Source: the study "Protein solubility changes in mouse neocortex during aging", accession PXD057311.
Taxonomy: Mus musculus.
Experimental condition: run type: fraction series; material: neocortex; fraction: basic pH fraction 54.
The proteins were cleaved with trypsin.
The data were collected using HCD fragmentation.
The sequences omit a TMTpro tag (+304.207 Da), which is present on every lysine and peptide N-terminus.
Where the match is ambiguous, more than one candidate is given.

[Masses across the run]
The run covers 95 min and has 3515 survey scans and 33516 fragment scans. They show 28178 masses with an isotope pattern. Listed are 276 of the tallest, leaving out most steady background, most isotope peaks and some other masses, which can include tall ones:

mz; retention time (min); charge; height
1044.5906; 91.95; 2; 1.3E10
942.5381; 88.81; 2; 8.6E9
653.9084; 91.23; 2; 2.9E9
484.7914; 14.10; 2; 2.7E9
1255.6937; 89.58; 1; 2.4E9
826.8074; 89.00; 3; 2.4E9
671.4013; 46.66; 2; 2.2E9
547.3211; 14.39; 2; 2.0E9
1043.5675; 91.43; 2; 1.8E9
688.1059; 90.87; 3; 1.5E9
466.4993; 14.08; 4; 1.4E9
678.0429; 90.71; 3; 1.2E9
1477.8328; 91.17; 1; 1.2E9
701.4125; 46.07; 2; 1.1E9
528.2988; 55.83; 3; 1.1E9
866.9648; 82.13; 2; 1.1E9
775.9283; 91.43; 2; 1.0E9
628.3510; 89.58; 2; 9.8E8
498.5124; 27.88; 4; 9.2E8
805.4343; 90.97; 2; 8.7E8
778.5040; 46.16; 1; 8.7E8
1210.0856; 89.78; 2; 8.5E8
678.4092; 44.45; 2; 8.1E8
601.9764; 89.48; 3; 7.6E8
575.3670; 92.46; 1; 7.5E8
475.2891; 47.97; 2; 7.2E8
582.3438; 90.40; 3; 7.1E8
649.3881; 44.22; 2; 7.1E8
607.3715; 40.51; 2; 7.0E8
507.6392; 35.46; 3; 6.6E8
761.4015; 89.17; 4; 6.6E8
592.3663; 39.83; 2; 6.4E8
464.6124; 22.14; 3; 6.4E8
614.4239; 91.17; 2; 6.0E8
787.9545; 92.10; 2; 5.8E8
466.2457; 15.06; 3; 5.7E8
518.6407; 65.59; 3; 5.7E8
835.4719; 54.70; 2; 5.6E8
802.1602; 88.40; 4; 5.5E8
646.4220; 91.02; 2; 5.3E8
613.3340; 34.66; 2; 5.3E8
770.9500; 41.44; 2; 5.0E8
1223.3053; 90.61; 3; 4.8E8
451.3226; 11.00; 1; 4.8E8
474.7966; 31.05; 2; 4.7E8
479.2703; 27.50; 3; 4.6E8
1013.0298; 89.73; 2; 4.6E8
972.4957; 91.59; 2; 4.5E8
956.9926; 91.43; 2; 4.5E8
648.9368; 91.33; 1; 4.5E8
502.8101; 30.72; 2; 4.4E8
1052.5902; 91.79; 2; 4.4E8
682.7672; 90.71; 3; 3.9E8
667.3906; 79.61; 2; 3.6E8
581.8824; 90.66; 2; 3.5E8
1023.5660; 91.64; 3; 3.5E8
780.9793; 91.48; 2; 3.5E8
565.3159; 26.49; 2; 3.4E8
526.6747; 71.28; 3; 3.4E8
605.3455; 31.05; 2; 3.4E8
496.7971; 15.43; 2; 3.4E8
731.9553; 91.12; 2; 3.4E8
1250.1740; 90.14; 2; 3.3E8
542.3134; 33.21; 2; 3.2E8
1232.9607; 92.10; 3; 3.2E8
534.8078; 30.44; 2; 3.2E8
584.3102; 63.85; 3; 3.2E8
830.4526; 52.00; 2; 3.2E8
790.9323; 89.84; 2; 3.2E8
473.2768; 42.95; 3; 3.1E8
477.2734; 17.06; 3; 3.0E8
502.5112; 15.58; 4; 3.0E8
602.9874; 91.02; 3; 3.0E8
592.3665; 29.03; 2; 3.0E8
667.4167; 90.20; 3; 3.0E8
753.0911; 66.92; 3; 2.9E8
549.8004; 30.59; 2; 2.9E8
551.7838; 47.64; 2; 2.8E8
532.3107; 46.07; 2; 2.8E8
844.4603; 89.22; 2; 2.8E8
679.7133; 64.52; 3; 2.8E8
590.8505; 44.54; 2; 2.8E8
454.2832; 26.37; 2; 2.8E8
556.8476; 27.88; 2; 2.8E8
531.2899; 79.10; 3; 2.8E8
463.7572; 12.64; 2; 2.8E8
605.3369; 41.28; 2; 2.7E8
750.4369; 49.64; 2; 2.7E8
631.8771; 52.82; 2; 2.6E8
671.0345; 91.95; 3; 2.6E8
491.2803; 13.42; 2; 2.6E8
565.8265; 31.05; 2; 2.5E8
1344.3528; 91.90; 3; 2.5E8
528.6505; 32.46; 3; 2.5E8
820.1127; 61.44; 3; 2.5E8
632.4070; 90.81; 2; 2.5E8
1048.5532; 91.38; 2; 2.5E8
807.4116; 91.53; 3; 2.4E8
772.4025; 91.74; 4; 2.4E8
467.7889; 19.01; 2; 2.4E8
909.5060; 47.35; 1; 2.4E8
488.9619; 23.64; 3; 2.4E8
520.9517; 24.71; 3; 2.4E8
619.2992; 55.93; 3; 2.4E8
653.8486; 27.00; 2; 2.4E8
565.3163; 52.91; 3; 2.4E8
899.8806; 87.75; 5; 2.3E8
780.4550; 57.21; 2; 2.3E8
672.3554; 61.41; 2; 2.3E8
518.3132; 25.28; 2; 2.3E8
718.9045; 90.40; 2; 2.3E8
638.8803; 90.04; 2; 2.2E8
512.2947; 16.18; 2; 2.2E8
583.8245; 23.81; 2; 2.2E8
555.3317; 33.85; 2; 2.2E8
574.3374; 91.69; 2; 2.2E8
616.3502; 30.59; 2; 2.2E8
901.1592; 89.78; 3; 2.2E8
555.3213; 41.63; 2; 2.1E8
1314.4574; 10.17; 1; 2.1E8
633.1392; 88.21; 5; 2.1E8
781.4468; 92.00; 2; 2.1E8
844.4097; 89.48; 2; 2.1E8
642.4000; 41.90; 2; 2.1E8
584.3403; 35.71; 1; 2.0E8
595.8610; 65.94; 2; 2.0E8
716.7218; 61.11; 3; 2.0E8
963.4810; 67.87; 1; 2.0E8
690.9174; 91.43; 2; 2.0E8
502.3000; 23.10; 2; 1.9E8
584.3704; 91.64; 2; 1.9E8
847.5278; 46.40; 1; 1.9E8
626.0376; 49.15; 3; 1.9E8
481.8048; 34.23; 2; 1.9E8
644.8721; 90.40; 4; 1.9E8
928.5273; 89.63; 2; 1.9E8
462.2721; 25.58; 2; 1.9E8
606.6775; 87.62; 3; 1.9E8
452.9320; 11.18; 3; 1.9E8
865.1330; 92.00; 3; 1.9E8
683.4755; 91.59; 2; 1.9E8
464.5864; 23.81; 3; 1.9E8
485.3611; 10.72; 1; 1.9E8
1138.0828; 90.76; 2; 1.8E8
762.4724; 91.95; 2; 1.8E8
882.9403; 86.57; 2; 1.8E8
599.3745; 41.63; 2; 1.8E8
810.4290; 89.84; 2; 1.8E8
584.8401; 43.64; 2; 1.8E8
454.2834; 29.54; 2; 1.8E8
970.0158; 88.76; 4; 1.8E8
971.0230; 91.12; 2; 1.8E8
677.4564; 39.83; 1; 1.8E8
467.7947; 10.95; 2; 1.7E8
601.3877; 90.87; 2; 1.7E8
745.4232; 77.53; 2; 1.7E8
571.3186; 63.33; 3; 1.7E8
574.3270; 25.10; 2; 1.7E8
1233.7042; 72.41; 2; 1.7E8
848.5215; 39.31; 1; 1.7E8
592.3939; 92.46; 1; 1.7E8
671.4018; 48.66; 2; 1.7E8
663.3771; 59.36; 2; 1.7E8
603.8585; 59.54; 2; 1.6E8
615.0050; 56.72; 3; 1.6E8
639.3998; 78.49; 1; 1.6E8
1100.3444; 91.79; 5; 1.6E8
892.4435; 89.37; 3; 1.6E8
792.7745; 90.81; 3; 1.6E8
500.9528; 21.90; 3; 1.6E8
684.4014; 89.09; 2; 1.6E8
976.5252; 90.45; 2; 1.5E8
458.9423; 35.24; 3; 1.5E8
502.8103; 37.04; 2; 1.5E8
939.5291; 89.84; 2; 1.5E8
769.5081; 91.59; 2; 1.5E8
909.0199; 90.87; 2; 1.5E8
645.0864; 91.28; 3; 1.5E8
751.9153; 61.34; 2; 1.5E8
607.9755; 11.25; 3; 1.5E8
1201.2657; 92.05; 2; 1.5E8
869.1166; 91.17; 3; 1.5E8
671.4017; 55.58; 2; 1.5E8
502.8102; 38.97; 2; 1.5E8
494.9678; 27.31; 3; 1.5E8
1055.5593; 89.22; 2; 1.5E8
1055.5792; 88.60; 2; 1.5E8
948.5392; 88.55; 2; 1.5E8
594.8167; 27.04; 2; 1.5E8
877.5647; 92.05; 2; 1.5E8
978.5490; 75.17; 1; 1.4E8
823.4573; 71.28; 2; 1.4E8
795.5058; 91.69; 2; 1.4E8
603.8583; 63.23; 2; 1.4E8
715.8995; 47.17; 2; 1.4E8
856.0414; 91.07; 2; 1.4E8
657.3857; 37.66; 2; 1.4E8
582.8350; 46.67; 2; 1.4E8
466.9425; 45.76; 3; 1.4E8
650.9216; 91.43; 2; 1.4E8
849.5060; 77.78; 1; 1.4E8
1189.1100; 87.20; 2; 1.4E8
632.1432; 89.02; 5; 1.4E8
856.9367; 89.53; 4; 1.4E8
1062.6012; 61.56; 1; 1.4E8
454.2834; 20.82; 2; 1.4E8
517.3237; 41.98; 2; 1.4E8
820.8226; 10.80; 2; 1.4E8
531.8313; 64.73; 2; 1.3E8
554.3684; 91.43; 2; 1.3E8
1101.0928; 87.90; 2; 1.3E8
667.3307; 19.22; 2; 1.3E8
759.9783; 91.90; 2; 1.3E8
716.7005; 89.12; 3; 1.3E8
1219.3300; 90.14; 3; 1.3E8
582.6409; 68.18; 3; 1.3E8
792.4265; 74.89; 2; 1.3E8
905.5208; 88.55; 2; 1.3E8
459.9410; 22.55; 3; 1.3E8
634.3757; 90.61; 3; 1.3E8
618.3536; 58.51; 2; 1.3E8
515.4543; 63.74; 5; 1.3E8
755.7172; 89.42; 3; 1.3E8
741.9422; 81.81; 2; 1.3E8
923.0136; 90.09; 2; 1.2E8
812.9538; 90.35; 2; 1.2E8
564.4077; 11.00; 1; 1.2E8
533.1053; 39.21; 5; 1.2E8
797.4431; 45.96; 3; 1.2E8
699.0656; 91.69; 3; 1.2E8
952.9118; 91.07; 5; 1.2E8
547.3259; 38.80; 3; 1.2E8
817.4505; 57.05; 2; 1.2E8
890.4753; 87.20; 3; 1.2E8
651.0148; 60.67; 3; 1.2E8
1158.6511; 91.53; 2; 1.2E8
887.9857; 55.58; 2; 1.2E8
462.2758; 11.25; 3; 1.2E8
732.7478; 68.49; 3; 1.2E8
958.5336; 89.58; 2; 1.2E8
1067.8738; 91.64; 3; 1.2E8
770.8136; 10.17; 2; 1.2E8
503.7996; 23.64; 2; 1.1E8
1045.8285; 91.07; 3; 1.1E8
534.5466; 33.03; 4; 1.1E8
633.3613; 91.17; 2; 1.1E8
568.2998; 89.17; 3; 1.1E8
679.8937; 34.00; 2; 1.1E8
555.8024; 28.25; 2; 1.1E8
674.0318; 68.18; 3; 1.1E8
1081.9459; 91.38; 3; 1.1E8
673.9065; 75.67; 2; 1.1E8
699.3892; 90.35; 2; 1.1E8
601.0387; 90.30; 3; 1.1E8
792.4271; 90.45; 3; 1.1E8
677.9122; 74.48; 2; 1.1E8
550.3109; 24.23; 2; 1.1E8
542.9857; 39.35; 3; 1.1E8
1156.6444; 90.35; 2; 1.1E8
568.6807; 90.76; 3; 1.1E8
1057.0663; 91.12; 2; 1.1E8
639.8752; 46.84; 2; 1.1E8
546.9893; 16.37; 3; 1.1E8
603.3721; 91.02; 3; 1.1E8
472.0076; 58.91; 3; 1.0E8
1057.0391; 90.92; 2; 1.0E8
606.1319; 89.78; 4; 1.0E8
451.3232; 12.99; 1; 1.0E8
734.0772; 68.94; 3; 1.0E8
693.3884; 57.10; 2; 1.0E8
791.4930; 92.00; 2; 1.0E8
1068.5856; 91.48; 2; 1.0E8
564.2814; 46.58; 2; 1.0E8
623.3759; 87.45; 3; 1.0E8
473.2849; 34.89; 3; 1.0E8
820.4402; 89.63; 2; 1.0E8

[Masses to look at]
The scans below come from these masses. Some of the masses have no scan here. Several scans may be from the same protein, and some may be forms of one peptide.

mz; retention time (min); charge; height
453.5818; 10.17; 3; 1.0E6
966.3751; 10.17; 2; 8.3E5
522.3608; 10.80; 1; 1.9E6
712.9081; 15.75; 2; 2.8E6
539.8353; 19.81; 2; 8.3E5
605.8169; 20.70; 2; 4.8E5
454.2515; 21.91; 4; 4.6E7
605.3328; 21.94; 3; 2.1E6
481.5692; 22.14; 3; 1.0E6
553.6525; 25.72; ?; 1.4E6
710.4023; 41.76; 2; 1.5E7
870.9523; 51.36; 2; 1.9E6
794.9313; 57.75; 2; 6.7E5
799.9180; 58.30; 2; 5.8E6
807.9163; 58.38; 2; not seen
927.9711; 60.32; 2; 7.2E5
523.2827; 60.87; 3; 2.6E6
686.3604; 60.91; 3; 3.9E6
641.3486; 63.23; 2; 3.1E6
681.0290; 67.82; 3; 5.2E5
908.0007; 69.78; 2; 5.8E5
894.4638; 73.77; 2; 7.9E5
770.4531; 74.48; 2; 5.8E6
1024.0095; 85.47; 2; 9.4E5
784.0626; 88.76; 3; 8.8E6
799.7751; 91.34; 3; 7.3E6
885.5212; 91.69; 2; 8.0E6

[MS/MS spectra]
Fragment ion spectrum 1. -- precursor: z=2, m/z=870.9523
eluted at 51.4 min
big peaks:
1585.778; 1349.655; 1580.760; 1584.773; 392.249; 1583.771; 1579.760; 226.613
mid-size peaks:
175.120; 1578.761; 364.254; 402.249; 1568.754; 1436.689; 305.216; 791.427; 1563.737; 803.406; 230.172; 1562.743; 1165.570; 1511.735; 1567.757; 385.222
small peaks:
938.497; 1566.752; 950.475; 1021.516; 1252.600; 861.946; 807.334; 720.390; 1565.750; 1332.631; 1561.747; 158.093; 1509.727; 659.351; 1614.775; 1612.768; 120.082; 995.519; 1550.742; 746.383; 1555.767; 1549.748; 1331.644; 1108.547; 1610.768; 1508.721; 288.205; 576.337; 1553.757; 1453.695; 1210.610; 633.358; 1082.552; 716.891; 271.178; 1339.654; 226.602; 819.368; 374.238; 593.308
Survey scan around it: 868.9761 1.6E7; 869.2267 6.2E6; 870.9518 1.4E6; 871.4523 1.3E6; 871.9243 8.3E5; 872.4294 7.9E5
Matches: {"SPSGSAFGSQENLR": "99%"}
Identified fragments: 175.120 y1 | 288.205 y2 | 402.249 y3 | 659.351 y5 | 746.383 y6 | 803.406 y7 | 950.475 y8 | 1021.516 y9 | 1108.547 y10 | 1165.570 y11 | 1252.600 y12 | 1349.655 y13 | 392.249 b1 | 576.337 b3 | 633.358 b4 | 720.390 b5 | 791.427 b6 | 938.497 b7 | 995.519 b8 | 1082.552 b9 | 1210.610 b10 | 1339.654 b11 | 1453.695 b12 | 158.093 y1-NH3 | 271.178 y2-NH3 | 385.222 y3-NH3 | 1331.644 y13-H2O | 1332.631 y13-NH3 | 1549.748 b13-NH3 | 364.254 a1 | 861.946 parent-H2O^2 | 120.082 imm F | 305.216 cleaved tag | 1550.742 b13-NH3 M+1

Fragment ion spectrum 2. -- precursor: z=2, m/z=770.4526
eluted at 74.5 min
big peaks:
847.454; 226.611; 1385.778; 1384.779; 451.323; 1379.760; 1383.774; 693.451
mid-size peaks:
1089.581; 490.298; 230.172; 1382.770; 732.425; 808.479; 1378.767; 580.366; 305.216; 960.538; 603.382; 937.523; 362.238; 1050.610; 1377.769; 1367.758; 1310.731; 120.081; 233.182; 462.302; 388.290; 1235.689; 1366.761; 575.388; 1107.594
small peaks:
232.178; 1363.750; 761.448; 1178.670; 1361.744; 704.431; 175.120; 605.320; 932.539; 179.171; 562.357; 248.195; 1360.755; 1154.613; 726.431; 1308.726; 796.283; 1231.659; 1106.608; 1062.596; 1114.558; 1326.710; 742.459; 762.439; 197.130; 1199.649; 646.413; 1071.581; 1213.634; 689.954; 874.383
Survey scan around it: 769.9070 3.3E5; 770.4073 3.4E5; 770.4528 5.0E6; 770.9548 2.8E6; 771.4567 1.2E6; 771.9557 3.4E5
Matches: {"GQLEDLEK": "99%"}
Identified fragments: 451.323 y1 | 580.366 y2 | 693.451 y3 | 808.479 y4 | 937.523 y5 | 1050.610 y6 | 1178.670 y7 | 362.238 b1 | 490.298 b2 | 603.382 b3 | 732.425 b4 | 847.454 b5 | 960.538 b6 | 1089.581 b7 | 562.357 y2-H2O | 1071.581 b7-H2O | 462.302 a2 | 575.388 a3 | 704.431 a4 | 932.539 a6 | 761.448 parent-H2O^2 | 305.216 cleaved tag

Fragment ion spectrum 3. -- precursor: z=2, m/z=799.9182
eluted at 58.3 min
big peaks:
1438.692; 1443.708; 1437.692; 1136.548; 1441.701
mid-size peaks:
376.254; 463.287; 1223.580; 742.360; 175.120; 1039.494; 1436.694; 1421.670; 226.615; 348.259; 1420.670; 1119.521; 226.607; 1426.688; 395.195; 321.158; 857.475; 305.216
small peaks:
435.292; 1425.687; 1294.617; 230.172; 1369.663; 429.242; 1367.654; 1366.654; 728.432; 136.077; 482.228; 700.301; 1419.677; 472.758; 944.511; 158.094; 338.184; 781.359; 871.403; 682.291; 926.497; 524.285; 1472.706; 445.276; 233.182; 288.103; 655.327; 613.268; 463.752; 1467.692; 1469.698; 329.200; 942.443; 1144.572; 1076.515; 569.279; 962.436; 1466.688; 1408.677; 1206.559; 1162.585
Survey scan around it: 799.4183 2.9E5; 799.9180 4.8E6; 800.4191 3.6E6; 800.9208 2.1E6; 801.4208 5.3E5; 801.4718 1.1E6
Matches: {"ASPPAESMSVYR": "99%"}
Identified fragments: 175.120 y1 | 338.184 y2 | 524.285 y4 | 655.327 y5 | 742.360 y6 | 871.403 y7 | 942.443 y8 | 1039.494 y9 | 1136.548 y10 | 1223.580 y11 | 376.254 b1 | 463.287 b2 | 728.432 b5 | 857.475 b6 | 944.511 b7 | 1162.585 b9 | 158.094 y1-NH3 | 321.158 y2-NH3 | 1119.521 y10-NH3 | 1206.559 y11-NH3 | 445.276 b2-H2O | 926.497 b7-H2O | 1144.572 b9-H2O | 348.259 a1 | 435.292 a2 | 395.195 PPAE internal | 482.228 PPAES internal | 613.268 PPAESM internal | 136.077 imm Y | 305.216 cleaved tag

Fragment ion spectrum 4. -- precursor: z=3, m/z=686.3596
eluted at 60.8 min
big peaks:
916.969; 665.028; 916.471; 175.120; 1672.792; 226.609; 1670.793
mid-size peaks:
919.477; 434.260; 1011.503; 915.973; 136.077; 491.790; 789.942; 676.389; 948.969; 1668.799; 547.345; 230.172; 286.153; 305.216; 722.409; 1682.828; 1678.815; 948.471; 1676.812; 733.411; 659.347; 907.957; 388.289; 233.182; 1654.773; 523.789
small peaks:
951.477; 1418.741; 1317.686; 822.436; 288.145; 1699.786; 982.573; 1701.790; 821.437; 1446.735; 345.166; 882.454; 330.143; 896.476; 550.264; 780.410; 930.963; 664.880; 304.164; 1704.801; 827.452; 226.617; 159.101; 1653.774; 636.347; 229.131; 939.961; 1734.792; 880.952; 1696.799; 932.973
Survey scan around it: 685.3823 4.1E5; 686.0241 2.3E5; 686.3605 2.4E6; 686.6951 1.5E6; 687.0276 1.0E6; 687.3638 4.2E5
Matches: {"ELEGYDKYM[Oxidation]ER": "99%"}
Identified fragments: 175.120 y1 | 304.164 y2 | 523.789 y5^2 | 434.260 b1 | 547.345 b2 | 676.389 b3 | 733.411 b4 | 896.476 b5 | 1011.503 b6 | 722.409 b7^2 | 286.153 y2-H2O | 550.264 y4-CH4SO | 982.573 y5-CH4SO | 491.790 y5-CH4SO^2 | 1317.686 y8-CH4SO | 1446.735 y9-CH4SO | 932.973 b10-H2O^2 | 665.028 parent-CH4SO^3 | 136.077 imm Y | 305.216 cleaved tag

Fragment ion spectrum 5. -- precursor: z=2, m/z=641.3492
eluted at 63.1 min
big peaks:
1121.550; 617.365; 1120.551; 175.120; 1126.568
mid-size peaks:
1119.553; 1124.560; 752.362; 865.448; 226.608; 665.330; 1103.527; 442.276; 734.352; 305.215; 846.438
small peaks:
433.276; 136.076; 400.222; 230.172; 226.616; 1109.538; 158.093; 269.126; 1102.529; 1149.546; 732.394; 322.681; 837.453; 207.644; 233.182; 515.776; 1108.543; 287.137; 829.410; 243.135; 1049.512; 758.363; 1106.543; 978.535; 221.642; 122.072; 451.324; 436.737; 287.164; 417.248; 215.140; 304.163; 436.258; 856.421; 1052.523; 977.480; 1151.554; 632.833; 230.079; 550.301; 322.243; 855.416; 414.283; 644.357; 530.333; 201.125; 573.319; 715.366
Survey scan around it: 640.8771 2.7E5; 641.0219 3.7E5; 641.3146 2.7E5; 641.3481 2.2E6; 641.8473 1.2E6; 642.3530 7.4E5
Matches: {"MNDSLLER": "99%"}
Identified fragments: 175.120 y1 | 304.163 y2 | 417.248 y3 | 530.333 y4 | 617.365 y5 | 732.394 y6 | 846.438 y7 | 436.258 b1 | 550.301 b2 | 665.330 b3 | 752.362 b4 | 865.448 b5 | 978.535 b6 | 158.093 y1-NH3 | 287.137 y2-NH3 | 400.222 y3-NH3 | 715.366 y6-NH3 | 829.410 y7-NH3 | 734.352 b4-H2O | 837.453 a5 | 632.833 parent-NH3^2 | 305.215 cleaved tag

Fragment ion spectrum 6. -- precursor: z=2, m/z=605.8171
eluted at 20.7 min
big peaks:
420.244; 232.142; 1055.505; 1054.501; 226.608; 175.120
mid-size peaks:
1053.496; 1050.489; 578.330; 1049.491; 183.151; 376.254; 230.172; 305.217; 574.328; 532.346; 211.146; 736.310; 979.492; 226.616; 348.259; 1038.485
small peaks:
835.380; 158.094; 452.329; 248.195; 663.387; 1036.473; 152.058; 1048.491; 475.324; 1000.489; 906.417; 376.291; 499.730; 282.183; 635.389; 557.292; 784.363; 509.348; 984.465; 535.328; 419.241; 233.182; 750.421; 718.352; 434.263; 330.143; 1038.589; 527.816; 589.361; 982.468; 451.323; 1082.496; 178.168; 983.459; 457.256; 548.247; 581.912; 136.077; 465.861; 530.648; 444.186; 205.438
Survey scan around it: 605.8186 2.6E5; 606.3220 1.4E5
Matches: {"AVGMSNDGR": "99%"}
Identified fragments: 175.120 y1 | 232.142 y2 | 548.247 y5 | 736.310 y7 | 835.380 y8 | 376.254 b1 | 475.324 b2 | 532.346 b3 | 663.387 b4 | 750.421 b5 | 979.492 b7 | 158.094 y1-NH3 | 330.143 y3-NH3 | 444.186 y4-NH3 | 348.259 a1 | 635.389 a4 | 305.217 cleaved tag

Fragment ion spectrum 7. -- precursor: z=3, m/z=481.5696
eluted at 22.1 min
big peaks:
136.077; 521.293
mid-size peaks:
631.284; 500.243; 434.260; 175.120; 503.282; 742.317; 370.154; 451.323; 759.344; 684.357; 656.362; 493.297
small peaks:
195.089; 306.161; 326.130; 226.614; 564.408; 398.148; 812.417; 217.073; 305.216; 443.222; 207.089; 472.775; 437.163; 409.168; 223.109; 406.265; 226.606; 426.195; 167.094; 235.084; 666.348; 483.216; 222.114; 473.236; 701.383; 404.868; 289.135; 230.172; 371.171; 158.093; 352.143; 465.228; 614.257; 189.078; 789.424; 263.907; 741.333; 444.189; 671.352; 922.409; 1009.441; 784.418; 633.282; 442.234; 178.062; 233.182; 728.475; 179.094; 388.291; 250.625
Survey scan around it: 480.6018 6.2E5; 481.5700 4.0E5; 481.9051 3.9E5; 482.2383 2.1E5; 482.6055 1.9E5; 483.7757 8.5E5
Matches: {"ESYQMGHMR": "99%"}
Identified fragments: 175.120 y1 | 306.161 y2 | 443.222 y3 | 222.114 y3^2 | 500.243 y4 | 250.625 y4^2 | 631.284 y5 | 759.344 y6 | 922.409 y7 | 1009.441 y8 | 434.260 b1 | 521.293 b2 | 684.357 b3 | 812.417 b4 | 158.093 y1-NH3 | 289.135 y2-NH3 | 426.195 y3-NH3 | 483.216 y4-NH3 | 614.257 y5-NH3 | 742.317 y6-NH3 | 503.282 b2-H2O | 666.348 b3-H2O | 406.265 a1 | 493.297 a2 | 656.362 a3 | 784.418 a4 | 167.094 GH-CO internal | 195.089 GH internal | 326.130 MGH internal | 136.077 imm Y | 305.216 cleaved tag

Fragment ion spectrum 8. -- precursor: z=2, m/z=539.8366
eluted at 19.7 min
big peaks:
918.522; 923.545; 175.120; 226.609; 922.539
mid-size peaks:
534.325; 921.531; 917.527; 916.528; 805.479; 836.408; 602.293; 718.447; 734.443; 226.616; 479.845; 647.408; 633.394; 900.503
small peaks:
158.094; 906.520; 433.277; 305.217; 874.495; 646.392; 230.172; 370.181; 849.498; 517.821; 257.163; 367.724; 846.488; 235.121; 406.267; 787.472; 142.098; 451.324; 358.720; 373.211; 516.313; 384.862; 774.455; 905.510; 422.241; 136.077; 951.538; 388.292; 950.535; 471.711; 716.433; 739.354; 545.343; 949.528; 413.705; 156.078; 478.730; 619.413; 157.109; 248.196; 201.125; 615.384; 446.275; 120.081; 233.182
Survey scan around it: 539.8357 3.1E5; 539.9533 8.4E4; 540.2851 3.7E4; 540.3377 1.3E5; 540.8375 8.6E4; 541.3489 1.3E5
Matches: {"QTVTAVR": "99%"}
Identified fragments: 175.120 y1 | 446.275 y4 | 545.343 y5 | 646.392 y6 | 433.277 b1 | 534.325 b2 | 633.394 b3 | 734.443 b4 | 805.479 b5 | 157.109 y1-H2O | 158.094 y1-NH3 | 257.163 y2-NH3 | 516.313 b2-H2O | 615.384 b3-H2O | 716.433 b4-H2O | 787.472 b5-H2O | 373.211 TVTA internal | 305.217 cleaved tag

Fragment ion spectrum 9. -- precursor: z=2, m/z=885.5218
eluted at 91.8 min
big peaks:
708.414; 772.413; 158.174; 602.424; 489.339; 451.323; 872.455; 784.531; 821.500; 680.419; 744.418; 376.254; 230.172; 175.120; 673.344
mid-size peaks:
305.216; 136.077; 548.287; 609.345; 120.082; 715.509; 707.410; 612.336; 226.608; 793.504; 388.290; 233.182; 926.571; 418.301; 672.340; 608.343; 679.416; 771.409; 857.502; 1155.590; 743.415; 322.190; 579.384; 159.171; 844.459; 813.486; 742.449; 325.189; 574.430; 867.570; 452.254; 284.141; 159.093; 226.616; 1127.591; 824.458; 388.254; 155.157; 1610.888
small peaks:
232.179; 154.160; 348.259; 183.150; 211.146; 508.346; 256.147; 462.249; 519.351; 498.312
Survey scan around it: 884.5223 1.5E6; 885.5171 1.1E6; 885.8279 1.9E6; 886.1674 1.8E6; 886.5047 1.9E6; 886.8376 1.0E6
Matches: {"LTWLQNMAGK": "90%"}
Identified fragments: 451.323 y1 | 508.346 y2 | 579.384 y3 | 418.301 b1 | 519.351 b2 | 159.093 imm W | 305.216 cleaved tag
Probable co-eluting peptide: YGSPYPWPLNHILAYQK, 3+, precursor 885.83. Ions: 612.336 b3 | 742.449 y3 | 813.486 y4 | 872.455 b5 | 926.571 y5 | 1155.590 b7

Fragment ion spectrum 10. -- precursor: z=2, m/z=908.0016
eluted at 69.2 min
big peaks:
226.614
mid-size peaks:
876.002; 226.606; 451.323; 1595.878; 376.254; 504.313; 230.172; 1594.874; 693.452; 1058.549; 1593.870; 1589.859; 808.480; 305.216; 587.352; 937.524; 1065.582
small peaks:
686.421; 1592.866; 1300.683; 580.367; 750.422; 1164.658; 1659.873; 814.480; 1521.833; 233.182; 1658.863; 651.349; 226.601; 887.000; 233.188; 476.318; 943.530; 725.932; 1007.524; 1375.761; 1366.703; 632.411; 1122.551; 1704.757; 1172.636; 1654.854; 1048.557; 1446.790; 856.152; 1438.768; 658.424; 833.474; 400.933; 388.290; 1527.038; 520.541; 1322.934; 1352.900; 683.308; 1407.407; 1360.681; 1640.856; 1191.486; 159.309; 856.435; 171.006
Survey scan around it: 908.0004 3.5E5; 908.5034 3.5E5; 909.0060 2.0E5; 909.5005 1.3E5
Matches: {"AQM[Oxidation]VQEDLEK": "99%"}
Identified fragments: 451.323 y1 | 580.367 y2 | 693.452 y3 | 808.480 y4 | 937.524 y5 | 1065.582 y6 | 1164.658 y7 | 376.254 b1 | 504.313 b2 | 651.349 b3 | 750.422 b4 | 1007.524 b6 | 1122.551 b7 | 1048.557 y6-NH3 | 587.352 b3-CH4SO | 686.421 b4-CH4SO | 814.480 b5-CH4SO | 943.530 b6-CH4SO | 1058.549 b7-CH4SO | 1300.683 b9-CH4SO | 476.318 a2 | 876.002 parent-CH4SO^2 | 305.216 cleaved tag

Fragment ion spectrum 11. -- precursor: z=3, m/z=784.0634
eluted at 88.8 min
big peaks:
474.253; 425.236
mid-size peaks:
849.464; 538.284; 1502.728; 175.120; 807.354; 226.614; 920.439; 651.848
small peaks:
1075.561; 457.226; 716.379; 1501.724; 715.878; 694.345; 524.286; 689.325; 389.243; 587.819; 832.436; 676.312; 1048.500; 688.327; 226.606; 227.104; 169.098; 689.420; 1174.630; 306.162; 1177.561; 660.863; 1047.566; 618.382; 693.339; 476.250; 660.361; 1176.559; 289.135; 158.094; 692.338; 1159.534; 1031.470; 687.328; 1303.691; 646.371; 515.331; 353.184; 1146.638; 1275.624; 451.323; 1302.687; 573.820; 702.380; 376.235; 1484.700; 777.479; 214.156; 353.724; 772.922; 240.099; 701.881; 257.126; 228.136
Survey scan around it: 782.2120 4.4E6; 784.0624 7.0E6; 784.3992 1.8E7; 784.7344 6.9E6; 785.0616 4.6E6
Matches: {"RAMADPEVQQIMSDPAMR": "99%"}
Identified fragments: 175.120 y1 | 306.162 y2 | 474.253 y4 | 676.312 y6 | 807.354 y7 | 920.439 y8 | 1048.500 y9 | 1176.559 y10 | 1275.624 y11 | 1501.724 y13 | 849.464 b5 | 425.236 b5^2 | 1075.561 b7 | 538.284 b7^2 | 1174.630 b8 | 587.819 b8^2 | 1302.687 b9 | 651.848 b9^2 | 715.878 b10^2 | 158.094 y1-NH3 | 289.135 y2-NH3 | 457.226 y4-NH3 | 1031.470 y9-NH3 | 1159.534 y10-NH3 | 1484.700 y13-NH3 | 515.331 b2-NH3 | 646.371 b3-NH3 | 832.436 b5-NH3 | 1047.566 a7 | 1146.638 a8 | 169.098 PA internal | 227.104 PE internal | 228.136 VQ internal | 257.126 QQ internal | 716.379 b10^2 M+1 | 1177.561 y10 M+1 | 1303.691 b9 M+1 | 1502.728 y13 M+1

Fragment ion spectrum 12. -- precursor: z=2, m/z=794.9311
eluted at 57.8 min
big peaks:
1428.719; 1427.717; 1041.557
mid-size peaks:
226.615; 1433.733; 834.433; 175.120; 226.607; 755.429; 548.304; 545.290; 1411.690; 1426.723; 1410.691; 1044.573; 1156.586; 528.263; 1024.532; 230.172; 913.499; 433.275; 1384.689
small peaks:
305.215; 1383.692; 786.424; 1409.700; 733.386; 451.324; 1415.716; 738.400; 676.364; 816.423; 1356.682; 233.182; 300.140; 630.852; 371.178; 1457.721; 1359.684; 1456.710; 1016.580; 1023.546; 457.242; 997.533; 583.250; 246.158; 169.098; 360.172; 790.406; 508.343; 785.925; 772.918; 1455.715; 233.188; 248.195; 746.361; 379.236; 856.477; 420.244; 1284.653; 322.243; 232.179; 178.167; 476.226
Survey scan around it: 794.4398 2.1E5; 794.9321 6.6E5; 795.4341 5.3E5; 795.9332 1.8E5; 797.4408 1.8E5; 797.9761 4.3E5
Matches: {"QDQGTPLPAMAR": "99%"}
Identified fragments: 175.120 y1 | 246.158 y2 | 545.290 y5 | 755.429 y7 | 856.477 y8 | 913.499 y9 | 1041.557 y10 | 1156.586 y11 | 433.275 b1 | 548.304 b2 | 676.364 b3 | 733.386 b4 | 834.433 b5 | 1044.573 b7 | 360.172 y3-NH3 | 528.263 y5-NH3 | 738.400 y7-NH3 | 1023.546 y10-H2O | 1024.532 y10-NH3 | 816.423 b5-H2O | 1016.580 a7 | 785.925 parent-H2O^2 | 786.424 parent-NH3^2 | 300.140 PAM internal | 371.178 PAMA internal | 379.236 PLPA internal | 305.215 cleaved tag

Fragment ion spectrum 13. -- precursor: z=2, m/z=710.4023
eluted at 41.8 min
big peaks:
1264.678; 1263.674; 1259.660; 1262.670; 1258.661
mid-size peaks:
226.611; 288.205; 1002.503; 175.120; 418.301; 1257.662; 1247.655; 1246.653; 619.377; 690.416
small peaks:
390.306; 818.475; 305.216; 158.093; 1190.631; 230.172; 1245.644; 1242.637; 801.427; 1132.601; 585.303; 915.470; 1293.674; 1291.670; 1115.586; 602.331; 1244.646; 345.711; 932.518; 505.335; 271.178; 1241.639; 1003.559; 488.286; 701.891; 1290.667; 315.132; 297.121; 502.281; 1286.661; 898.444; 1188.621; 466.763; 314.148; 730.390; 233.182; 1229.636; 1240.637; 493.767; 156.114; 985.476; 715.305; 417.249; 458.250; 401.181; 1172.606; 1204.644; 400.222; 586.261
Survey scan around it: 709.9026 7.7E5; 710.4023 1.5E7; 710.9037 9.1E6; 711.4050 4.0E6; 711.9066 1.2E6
Matches: {"ISNAQNAELR": "99%"}
Identified fragments: 175.120 y1 | 288.205 y2 | 417.249 y3 | 488.286 y4 | 602.331 y5 | 730.390 y6 | 801.427 y7 | 915.470 y8 | 1002.503 y9 | 418.301 b1 | 505.335 b2 | 619.377 b3 | 690.416 b4 | 818.475 b5 | 932.518 b6 | 1003.559 b7 | 1132.601 b8 | 158.093 y1-NH3 | 271.178 y2-NH3 | 400.222 y3-NH3 | 585.303 y5-NH3 | 898.444 y8-NH3 | 985.476 y9-NH3 | 390.306 a1 | 701.891 parent-NH3^2 | 297.121 NAE-H2O internal | 314.148 NAQ internal | 315.132 NAE internal | 401.181 SNAQ internal | 305.216 cleaved tag

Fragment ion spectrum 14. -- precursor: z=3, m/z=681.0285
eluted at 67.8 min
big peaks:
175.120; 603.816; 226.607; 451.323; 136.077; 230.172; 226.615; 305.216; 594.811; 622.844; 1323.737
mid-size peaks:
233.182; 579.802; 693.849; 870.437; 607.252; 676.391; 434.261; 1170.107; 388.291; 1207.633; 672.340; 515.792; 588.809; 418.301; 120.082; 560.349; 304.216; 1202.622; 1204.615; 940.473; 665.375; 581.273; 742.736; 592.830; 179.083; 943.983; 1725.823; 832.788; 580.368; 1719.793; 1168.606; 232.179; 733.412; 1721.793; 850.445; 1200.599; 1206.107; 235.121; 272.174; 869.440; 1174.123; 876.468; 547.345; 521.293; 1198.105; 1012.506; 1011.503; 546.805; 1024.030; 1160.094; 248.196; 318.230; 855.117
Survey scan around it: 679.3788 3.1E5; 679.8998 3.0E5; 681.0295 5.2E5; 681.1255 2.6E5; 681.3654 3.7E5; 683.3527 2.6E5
Compared with scan 4, the neutral mass is about 15.99 Da lighter. Recurring here: scan 4's b1, b2, b3, b4, b6 and y1. Shifted by that mass, divided by the ion's charge: that scan's y5^2 to 515.792.
Matches: {"ELEGYDKYMER": "99%"}
Identified fragments: 175.120 y1 | 515.792 y5^2 | 434.261 b1 | 547.345 b2 | 676.391 b3 | 733.412 b4 | 1011.503 b6 | 136.077 imm Y | 305.216 cleaved tag | 1012.506 b6 M+1

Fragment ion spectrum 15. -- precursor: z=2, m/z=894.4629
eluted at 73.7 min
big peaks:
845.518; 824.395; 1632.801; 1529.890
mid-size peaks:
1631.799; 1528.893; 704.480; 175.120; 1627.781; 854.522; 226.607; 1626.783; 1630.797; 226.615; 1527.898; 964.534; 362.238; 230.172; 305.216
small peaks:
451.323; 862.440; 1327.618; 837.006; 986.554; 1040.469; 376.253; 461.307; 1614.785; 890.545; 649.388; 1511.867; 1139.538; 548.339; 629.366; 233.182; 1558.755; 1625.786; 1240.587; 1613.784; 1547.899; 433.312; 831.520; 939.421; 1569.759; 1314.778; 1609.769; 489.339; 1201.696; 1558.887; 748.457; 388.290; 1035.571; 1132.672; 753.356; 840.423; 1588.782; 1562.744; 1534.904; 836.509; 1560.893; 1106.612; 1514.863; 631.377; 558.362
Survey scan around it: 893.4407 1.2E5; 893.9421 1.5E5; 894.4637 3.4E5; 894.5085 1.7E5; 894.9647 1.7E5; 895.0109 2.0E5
Matches: {"GVSTVTDAASGTFDR": "99%"}
Identified fragments: 175.120 y1 | 753.356 y7 | 824.395 y8 | 939.421 y9 | 1040.469 y10 | 1139.538 y11 | 1240.587 y12 | 1327.618 y13 | 362.238 b1 | 461.307 b2 | 548.339 b3 | 649.388 b4 | 748.457 b5 | 964.534 b7 | 1035.571 b8 | 1106.612 b9 | 631.377 b4-H2O | 433.312 a2 | 305.216 cleaved tag

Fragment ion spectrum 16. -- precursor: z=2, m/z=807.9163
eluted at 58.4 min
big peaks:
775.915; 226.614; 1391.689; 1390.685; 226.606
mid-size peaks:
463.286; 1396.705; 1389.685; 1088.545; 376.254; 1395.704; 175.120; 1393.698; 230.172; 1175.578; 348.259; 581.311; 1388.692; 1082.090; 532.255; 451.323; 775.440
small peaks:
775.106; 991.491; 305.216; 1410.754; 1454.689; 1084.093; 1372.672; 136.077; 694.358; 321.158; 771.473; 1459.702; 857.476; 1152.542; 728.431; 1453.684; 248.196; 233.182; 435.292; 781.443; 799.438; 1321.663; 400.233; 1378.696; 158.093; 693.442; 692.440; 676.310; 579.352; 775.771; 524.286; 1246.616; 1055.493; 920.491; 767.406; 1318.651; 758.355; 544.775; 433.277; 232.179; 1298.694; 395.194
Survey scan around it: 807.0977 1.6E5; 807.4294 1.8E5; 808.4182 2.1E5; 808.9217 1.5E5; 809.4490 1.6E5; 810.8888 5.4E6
Against scan 3, the neutral mass is about 16.00 Da heavier. Shared peaks include scan 3's b1, b2, b5, b6, y1 and y4. Shifted by that mass: scan 3's y6 to 758.355, y9 to 1055.493, y10 to 1152.542.
Matches: {"ASPPAESM[Oxidation]SVYR": "99%"}
Identified fragments: 175.120 y1 | 524.286 y4 | 758.355 y6 | 1055.493 y9 | 1152.542 y10 | 376.254 b1 | 463.286 b2 | 728.431 b5 | 857.476 b6 | 158.093 y1-NH3 | 321.158 y2-NH3 | 694.358 y6-CH4SO | 991.491 y9-CH4SO | 1088.545 y10-CH4SO | 1175.578 y11-CH4SO | 348.259 a1 | 435.292 a2 | 775.915 parent-CH4SO^2 | 136.077 imm Y | 305.216 cleaved tag

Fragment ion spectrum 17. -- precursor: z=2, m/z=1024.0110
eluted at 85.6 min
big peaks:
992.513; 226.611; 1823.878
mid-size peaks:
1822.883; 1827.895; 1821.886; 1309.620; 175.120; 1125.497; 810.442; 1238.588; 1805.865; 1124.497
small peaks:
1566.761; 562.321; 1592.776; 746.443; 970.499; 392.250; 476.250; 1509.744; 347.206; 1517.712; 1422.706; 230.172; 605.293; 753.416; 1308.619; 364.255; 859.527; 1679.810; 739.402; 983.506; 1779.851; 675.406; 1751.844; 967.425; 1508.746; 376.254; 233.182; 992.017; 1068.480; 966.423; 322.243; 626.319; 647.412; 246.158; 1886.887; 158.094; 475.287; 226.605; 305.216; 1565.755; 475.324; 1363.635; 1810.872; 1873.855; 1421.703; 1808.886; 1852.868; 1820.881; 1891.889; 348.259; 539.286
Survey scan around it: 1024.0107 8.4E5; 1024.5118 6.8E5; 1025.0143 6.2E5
Matches: {"SM[Oxidation]SLALGTMTEEETAR": "99%"}
Identified fragments: 175.120 y1 | 246.158 y2 | 347.206 y3 | 476.250 y4 | 605.293 y5 | 966.423 y8 | 1124.497 y10 | 1308.619 y12 | 1421.703 y13 | 1508.746 y14 | 392.250 b1 | 539.286 b2 | 626.319 b3 | 739.402 b4 | 810.442 b5 | 158.094 y1-NH3 | 475.287 b2-CH4SO | 562.321 b3-CH4SO | 675.406 b4-CH4SO | 746.443 b5-CH4SO | 859.527 b6-CH4SO | 364.255 a1 | 992.017 parent-CH4SO^2 | 305.216 cleaved tag | 967.425 y8 M+1 | 1125.497 y10 M+1

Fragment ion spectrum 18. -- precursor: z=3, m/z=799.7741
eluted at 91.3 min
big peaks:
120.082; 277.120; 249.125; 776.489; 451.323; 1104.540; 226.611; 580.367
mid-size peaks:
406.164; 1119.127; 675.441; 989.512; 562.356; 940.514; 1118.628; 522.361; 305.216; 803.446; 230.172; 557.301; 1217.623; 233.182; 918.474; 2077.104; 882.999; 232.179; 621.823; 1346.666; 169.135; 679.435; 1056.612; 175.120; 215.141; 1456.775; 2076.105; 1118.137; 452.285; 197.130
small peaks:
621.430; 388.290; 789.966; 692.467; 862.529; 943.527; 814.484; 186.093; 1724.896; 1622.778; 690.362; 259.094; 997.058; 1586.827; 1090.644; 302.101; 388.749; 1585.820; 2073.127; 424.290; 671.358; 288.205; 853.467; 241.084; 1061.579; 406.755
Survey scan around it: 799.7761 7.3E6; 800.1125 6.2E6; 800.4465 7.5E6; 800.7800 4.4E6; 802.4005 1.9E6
Matches: {"SGLLHEGDEVLEINGIEIR": "90%"}
Identified fragments: 175.120 y1 | 288.205 y2 | 814.484 y7 | 943.527 y8 | 1056.612 y9 | 1456.775 y13 | 1585.820 y14 | 562.356 b3 | 675.441 b4 | 406.755 b5^2 | 557.301 b8^2 | 621.823 b9^2 | 671.358 b10^2 | 305.216 cleaved tag | 1586.827 y14 M+1

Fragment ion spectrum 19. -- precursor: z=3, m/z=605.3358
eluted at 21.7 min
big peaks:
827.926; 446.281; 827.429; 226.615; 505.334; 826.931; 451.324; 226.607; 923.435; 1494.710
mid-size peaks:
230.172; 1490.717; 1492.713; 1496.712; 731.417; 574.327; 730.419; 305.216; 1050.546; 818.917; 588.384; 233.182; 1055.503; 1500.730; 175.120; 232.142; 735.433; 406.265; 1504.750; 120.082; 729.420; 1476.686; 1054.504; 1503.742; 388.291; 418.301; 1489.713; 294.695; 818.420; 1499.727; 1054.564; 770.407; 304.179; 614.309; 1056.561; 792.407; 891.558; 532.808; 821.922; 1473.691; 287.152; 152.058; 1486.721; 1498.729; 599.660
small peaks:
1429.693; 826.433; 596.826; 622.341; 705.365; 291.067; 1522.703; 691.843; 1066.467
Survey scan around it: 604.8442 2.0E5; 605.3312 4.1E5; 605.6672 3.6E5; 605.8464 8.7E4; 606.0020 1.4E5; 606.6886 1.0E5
Matches: {"TSEEGDFRHK": "90%"}
Identified fragments: 451.324 y1 | 588.384 y2 | 294.695 y2^2 | 891.558 y4 | 446.281 y4^2 | 596.826 y7^2 | 406.265 b1 | 622.341 b3 | 923.435 b6 | 599.660 parent-NH3^3 | 120.082 imm F | 305.216 cleaved tag

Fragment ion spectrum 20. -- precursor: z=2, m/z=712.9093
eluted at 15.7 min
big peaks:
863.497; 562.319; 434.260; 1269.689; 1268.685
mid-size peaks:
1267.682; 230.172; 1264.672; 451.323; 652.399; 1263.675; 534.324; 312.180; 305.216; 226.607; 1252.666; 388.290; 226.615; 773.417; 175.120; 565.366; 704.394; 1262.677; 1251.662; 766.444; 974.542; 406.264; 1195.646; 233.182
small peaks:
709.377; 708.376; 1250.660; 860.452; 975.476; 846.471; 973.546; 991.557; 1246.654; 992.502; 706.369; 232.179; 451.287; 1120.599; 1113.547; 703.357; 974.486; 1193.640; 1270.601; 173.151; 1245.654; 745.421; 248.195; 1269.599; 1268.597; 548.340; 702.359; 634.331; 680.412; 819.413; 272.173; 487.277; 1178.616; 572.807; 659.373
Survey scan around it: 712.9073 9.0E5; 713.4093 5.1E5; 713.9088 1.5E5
Matches: {"EQPNSNK": "99%"}
Identified fragments: 451.323 y1 | 565.366 y2 | 652.399 y3 | 766.444 y4 | 863.497 y5 | 991.557 y6 | 434.260 b1 | 562.319 b2 | 659.373 b3 | 773.417 b4 | 860.452 b5 | 974.486 b6 | 548.340 y2-NH3 | 846.471 y5-NH3 | 973.546 y6-H2O | 487.277 y6-H2O^2 | 406.264 a1 | 534.324 a2 | 745.421 a4 | 704.394 parent-NH3^2 | 305.216 cleaved tag

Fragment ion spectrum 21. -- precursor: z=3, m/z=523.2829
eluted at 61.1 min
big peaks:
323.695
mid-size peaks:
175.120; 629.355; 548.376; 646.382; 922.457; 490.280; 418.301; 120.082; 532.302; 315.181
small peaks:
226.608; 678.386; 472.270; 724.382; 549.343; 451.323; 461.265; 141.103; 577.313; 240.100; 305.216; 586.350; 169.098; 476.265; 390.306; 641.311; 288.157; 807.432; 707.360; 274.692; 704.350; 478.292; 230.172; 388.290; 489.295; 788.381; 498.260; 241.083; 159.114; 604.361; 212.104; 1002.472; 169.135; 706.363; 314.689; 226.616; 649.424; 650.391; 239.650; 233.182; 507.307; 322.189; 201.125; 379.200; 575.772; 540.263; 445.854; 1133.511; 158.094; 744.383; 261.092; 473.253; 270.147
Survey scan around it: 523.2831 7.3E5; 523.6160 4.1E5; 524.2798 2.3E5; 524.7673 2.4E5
Matches: {"LMEEDPAFRR": "99%"}
Identified fragments: 175.120 y1 | 478.292 y3 | 239.650 y3^2 | 646.382 y5 | 323.695 y5^2 | 575.772 y9^2 | 418.301 b1 | 549.343 b2 | 678.386 b3 | 807.432 b4 | 922.457 b5 | 158.094 y1-NH3 | 461.265 y3-NH3 | 532.302 y4-NH3 | 629.355 y5-NH3 | 315.181 y5-NH3^2 | 744.383 y6-NH3 | 1002.472 y8-NH3 | 1133.511 y9-NH3 | 390.306 a1 | 650.391 a3 | 141.103 PA-CO internal | 169.098 PA internal | 261.092 ME internal | 472.270 PAFR internal | 120.082 imm F | 305.216 cleaved tag

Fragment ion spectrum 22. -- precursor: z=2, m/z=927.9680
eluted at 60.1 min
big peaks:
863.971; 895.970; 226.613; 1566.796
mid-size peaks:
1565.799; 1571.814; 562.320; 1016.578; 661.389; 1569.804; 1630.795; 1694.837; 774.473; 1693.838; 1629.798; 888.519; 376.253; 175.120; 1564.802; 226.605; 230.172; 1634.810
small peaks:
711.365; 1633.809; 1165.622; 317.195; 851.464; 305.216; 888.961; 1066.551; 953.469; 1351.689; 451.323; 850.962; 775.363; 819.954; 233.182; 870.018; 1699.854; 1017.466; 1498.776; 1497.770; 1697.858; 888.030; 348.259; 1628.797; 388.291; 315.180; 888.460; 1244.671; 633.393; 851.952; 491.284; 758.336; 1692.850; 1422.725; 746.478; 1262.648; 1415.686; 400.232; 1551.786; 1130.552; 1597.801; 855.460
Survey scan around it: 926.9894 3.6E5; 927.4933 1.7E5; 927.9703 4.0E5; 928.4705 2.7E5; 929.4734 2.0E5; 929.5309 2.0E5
Matches: {"AGEVINQPMM[Oxidation]M[Oxidation]AAR": "70%", "AGEVINQPM[Oxidation]MM[Oxidation]AAR": "15%", "AGEVINQPM[Oxidation]M[Oxidation]MAAR": "10%"}
These differ only in where the modification sits.
Identified fragments (first sequence): 175.120 y1 | 317.195 y3 | 376.253 b1 | 562.320 b3 | 661.389 b4 | 774.473 b5 | 888.519 b6 | 1016.578 b7 | 1244.671 b9 | 400.232 y4-CH4SO | 775.363 y7-CH4SO | 1017.466 y9-CH4SO | 1130.552 y10-CH4SO | 1415.686 y13-CH4SO | 348.259 a1 | 633.393 a4 | 746.478 a5 | 895.970 parent-CH4SO^2 | 305.216 cleaved tag

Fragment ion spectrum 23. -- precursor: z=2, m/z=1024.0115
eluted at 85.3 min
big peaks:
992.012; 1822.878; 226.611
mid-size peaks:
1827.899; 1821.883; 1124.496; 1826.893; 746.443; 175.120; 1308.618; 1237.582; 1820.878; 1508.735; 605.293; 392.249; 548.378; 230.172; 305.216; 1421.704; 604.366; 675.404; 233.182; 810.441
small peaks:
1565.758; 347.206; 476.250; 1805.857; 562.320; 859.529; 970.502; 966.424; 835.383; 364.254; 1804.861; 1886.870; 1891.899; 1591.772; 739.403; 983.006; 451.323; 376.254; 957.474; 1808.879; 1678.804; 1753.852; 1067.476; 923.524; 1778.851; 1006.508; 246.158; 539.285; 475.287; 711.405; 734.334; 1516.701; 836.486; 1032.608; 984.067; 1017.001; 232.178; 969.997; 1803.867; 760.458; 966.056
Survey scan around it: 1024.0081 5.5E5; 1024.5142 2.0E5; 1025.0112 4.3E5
Same precursor as scan 17 and at about the same time. The peaks in common include scan 17's y3, y4, y5, y8, y10, y12, y13 and y14.
Matches: {"SM[Oxidation]SLALGTMTEEETAR": "99%"}
Identified fragments: 175.120 y1 | 246.158 y2 | 347.206 y3 | 476.250 y4 | 605.293 y5 | 734.334 y6 | 835.383 y7 | 966.424 y8 | 1067.476 y9 | 1124.496 y10 | 1237.582 y11 | 1308.618 y12 | 1421.704 y13 | 1508.735 y14 | 392.249 b1 | 539.285 b2 | 739.403 b4 | 810.441 b5 | 923.524 b6 | 1591.772 y15-CH4SO | 475.287 b2-CH4SO | 562.320 b3-CH4SO | 675.404 b4-CH4SO | 746.443 b5-CH4SO | 859.529 b6-CH4SO | 364.254 a1 | 711.405 a4 | 992.012 parent-CH4SO^2 | 305.216 cleaved tag

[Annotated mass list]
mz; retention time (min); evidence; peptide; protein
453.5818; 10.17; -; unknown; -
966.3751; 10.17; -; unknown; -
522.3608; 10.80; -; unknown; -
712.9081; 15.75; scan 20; EQPNSNK; Bcas3
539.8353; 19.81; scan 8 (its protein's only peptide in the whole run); QTVTAVR; Rgs9 (rests on one peptide)
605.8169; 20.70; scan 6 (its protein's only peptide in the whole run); AVGMSNDGR; Wnk1 (rests on one peptide)
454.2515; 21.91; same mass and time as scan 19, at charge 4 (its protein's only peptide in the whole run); TSEEGDFRHK; Jam3 (rests on one peptide)
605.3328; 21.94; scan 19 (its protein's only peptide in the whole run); TSEEGDFRHK; Jam3 (rests on one peptide)
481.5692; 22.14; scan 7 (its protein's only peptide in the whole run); ESYQMGHMR; Adam10 (rests on one peptide)
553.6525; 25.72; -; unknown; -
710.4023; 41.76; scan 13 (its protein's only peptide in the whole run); ISNAQNAELR; Rnpep (rests on one peptide)
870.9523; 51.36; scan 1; SPSGSAFGSQENLR; Dock7
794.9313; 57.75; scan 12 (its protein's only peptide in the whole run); QDQGTPLPAMAR; Ptpn14 (rests on one peptide)
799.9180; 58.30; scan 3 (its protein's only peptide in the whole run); ASPPAESMSVYR; Tanc2 (rests on one peptide)
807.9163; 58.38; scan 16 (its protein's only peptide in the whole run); ASPPAESM[Oxidation]SVYR; Tanc2 (rests on one peptide)
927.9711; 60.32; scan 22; AGEVINQPMM[Oxidation]M[Oxidation]AAR (site uncertain); Vcl
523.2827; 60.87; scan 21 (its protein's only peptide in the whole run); LMEEDPAFRR; Kif1c (rests on one peptide)
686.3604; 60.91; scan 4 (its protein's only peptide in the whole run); ELEGYDKYM[Oxidation]ER; Lrrc57 (rests on one peptide)
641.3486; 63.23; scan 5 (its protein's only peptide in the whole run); MNDSLLER; Tmem63a (rests on one peptide)
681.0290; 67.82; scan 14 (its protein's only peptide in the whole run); ELEGYDKYMER; Lrrc57 (rests on one peptide)
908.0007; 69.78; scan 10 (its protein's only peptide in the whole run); AQM[Oxidation]VQEDLEK; Msn (rests on one peptide)
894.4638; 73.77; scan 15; GVSTVTDAASGTFDR; Bcas3
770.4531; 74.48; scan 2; GQLEDLEK; Ccdc88a
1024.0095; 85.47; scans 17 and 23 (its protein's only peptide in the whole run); SM[Oxidation]SLALGTMTEEETAR; Ankrd63 (rests on one peptide)
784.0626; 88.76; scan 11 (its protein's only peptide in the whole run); RAMADPEVQQIMSDPAMR; Stip1 (rests on one peptide)
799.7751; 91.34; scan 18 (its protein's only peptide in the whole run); SGLLHEGDEVLEINGIEIR; Pals1 (rests on one peptide)
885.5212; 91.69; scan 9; LTWLQNMAGK; Dock7 (or a close relative)

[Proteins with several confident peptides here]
- Scans 1 and 9: 2 peptides of Dedicator of cytokinesis protein 7 (Dock7, Q8R1A4). These scans cover residues 1420-1433 and 1678-1687 of its 2130 residues. 1 of the peptides could also come from a close relative.
- Scans 15 and 20: 2 peptides of BCAS3 microtubule associated cell migration factor (Bcas3, B1AR74). These scans cover residues 814-828 and 918-924 of its 943 residues.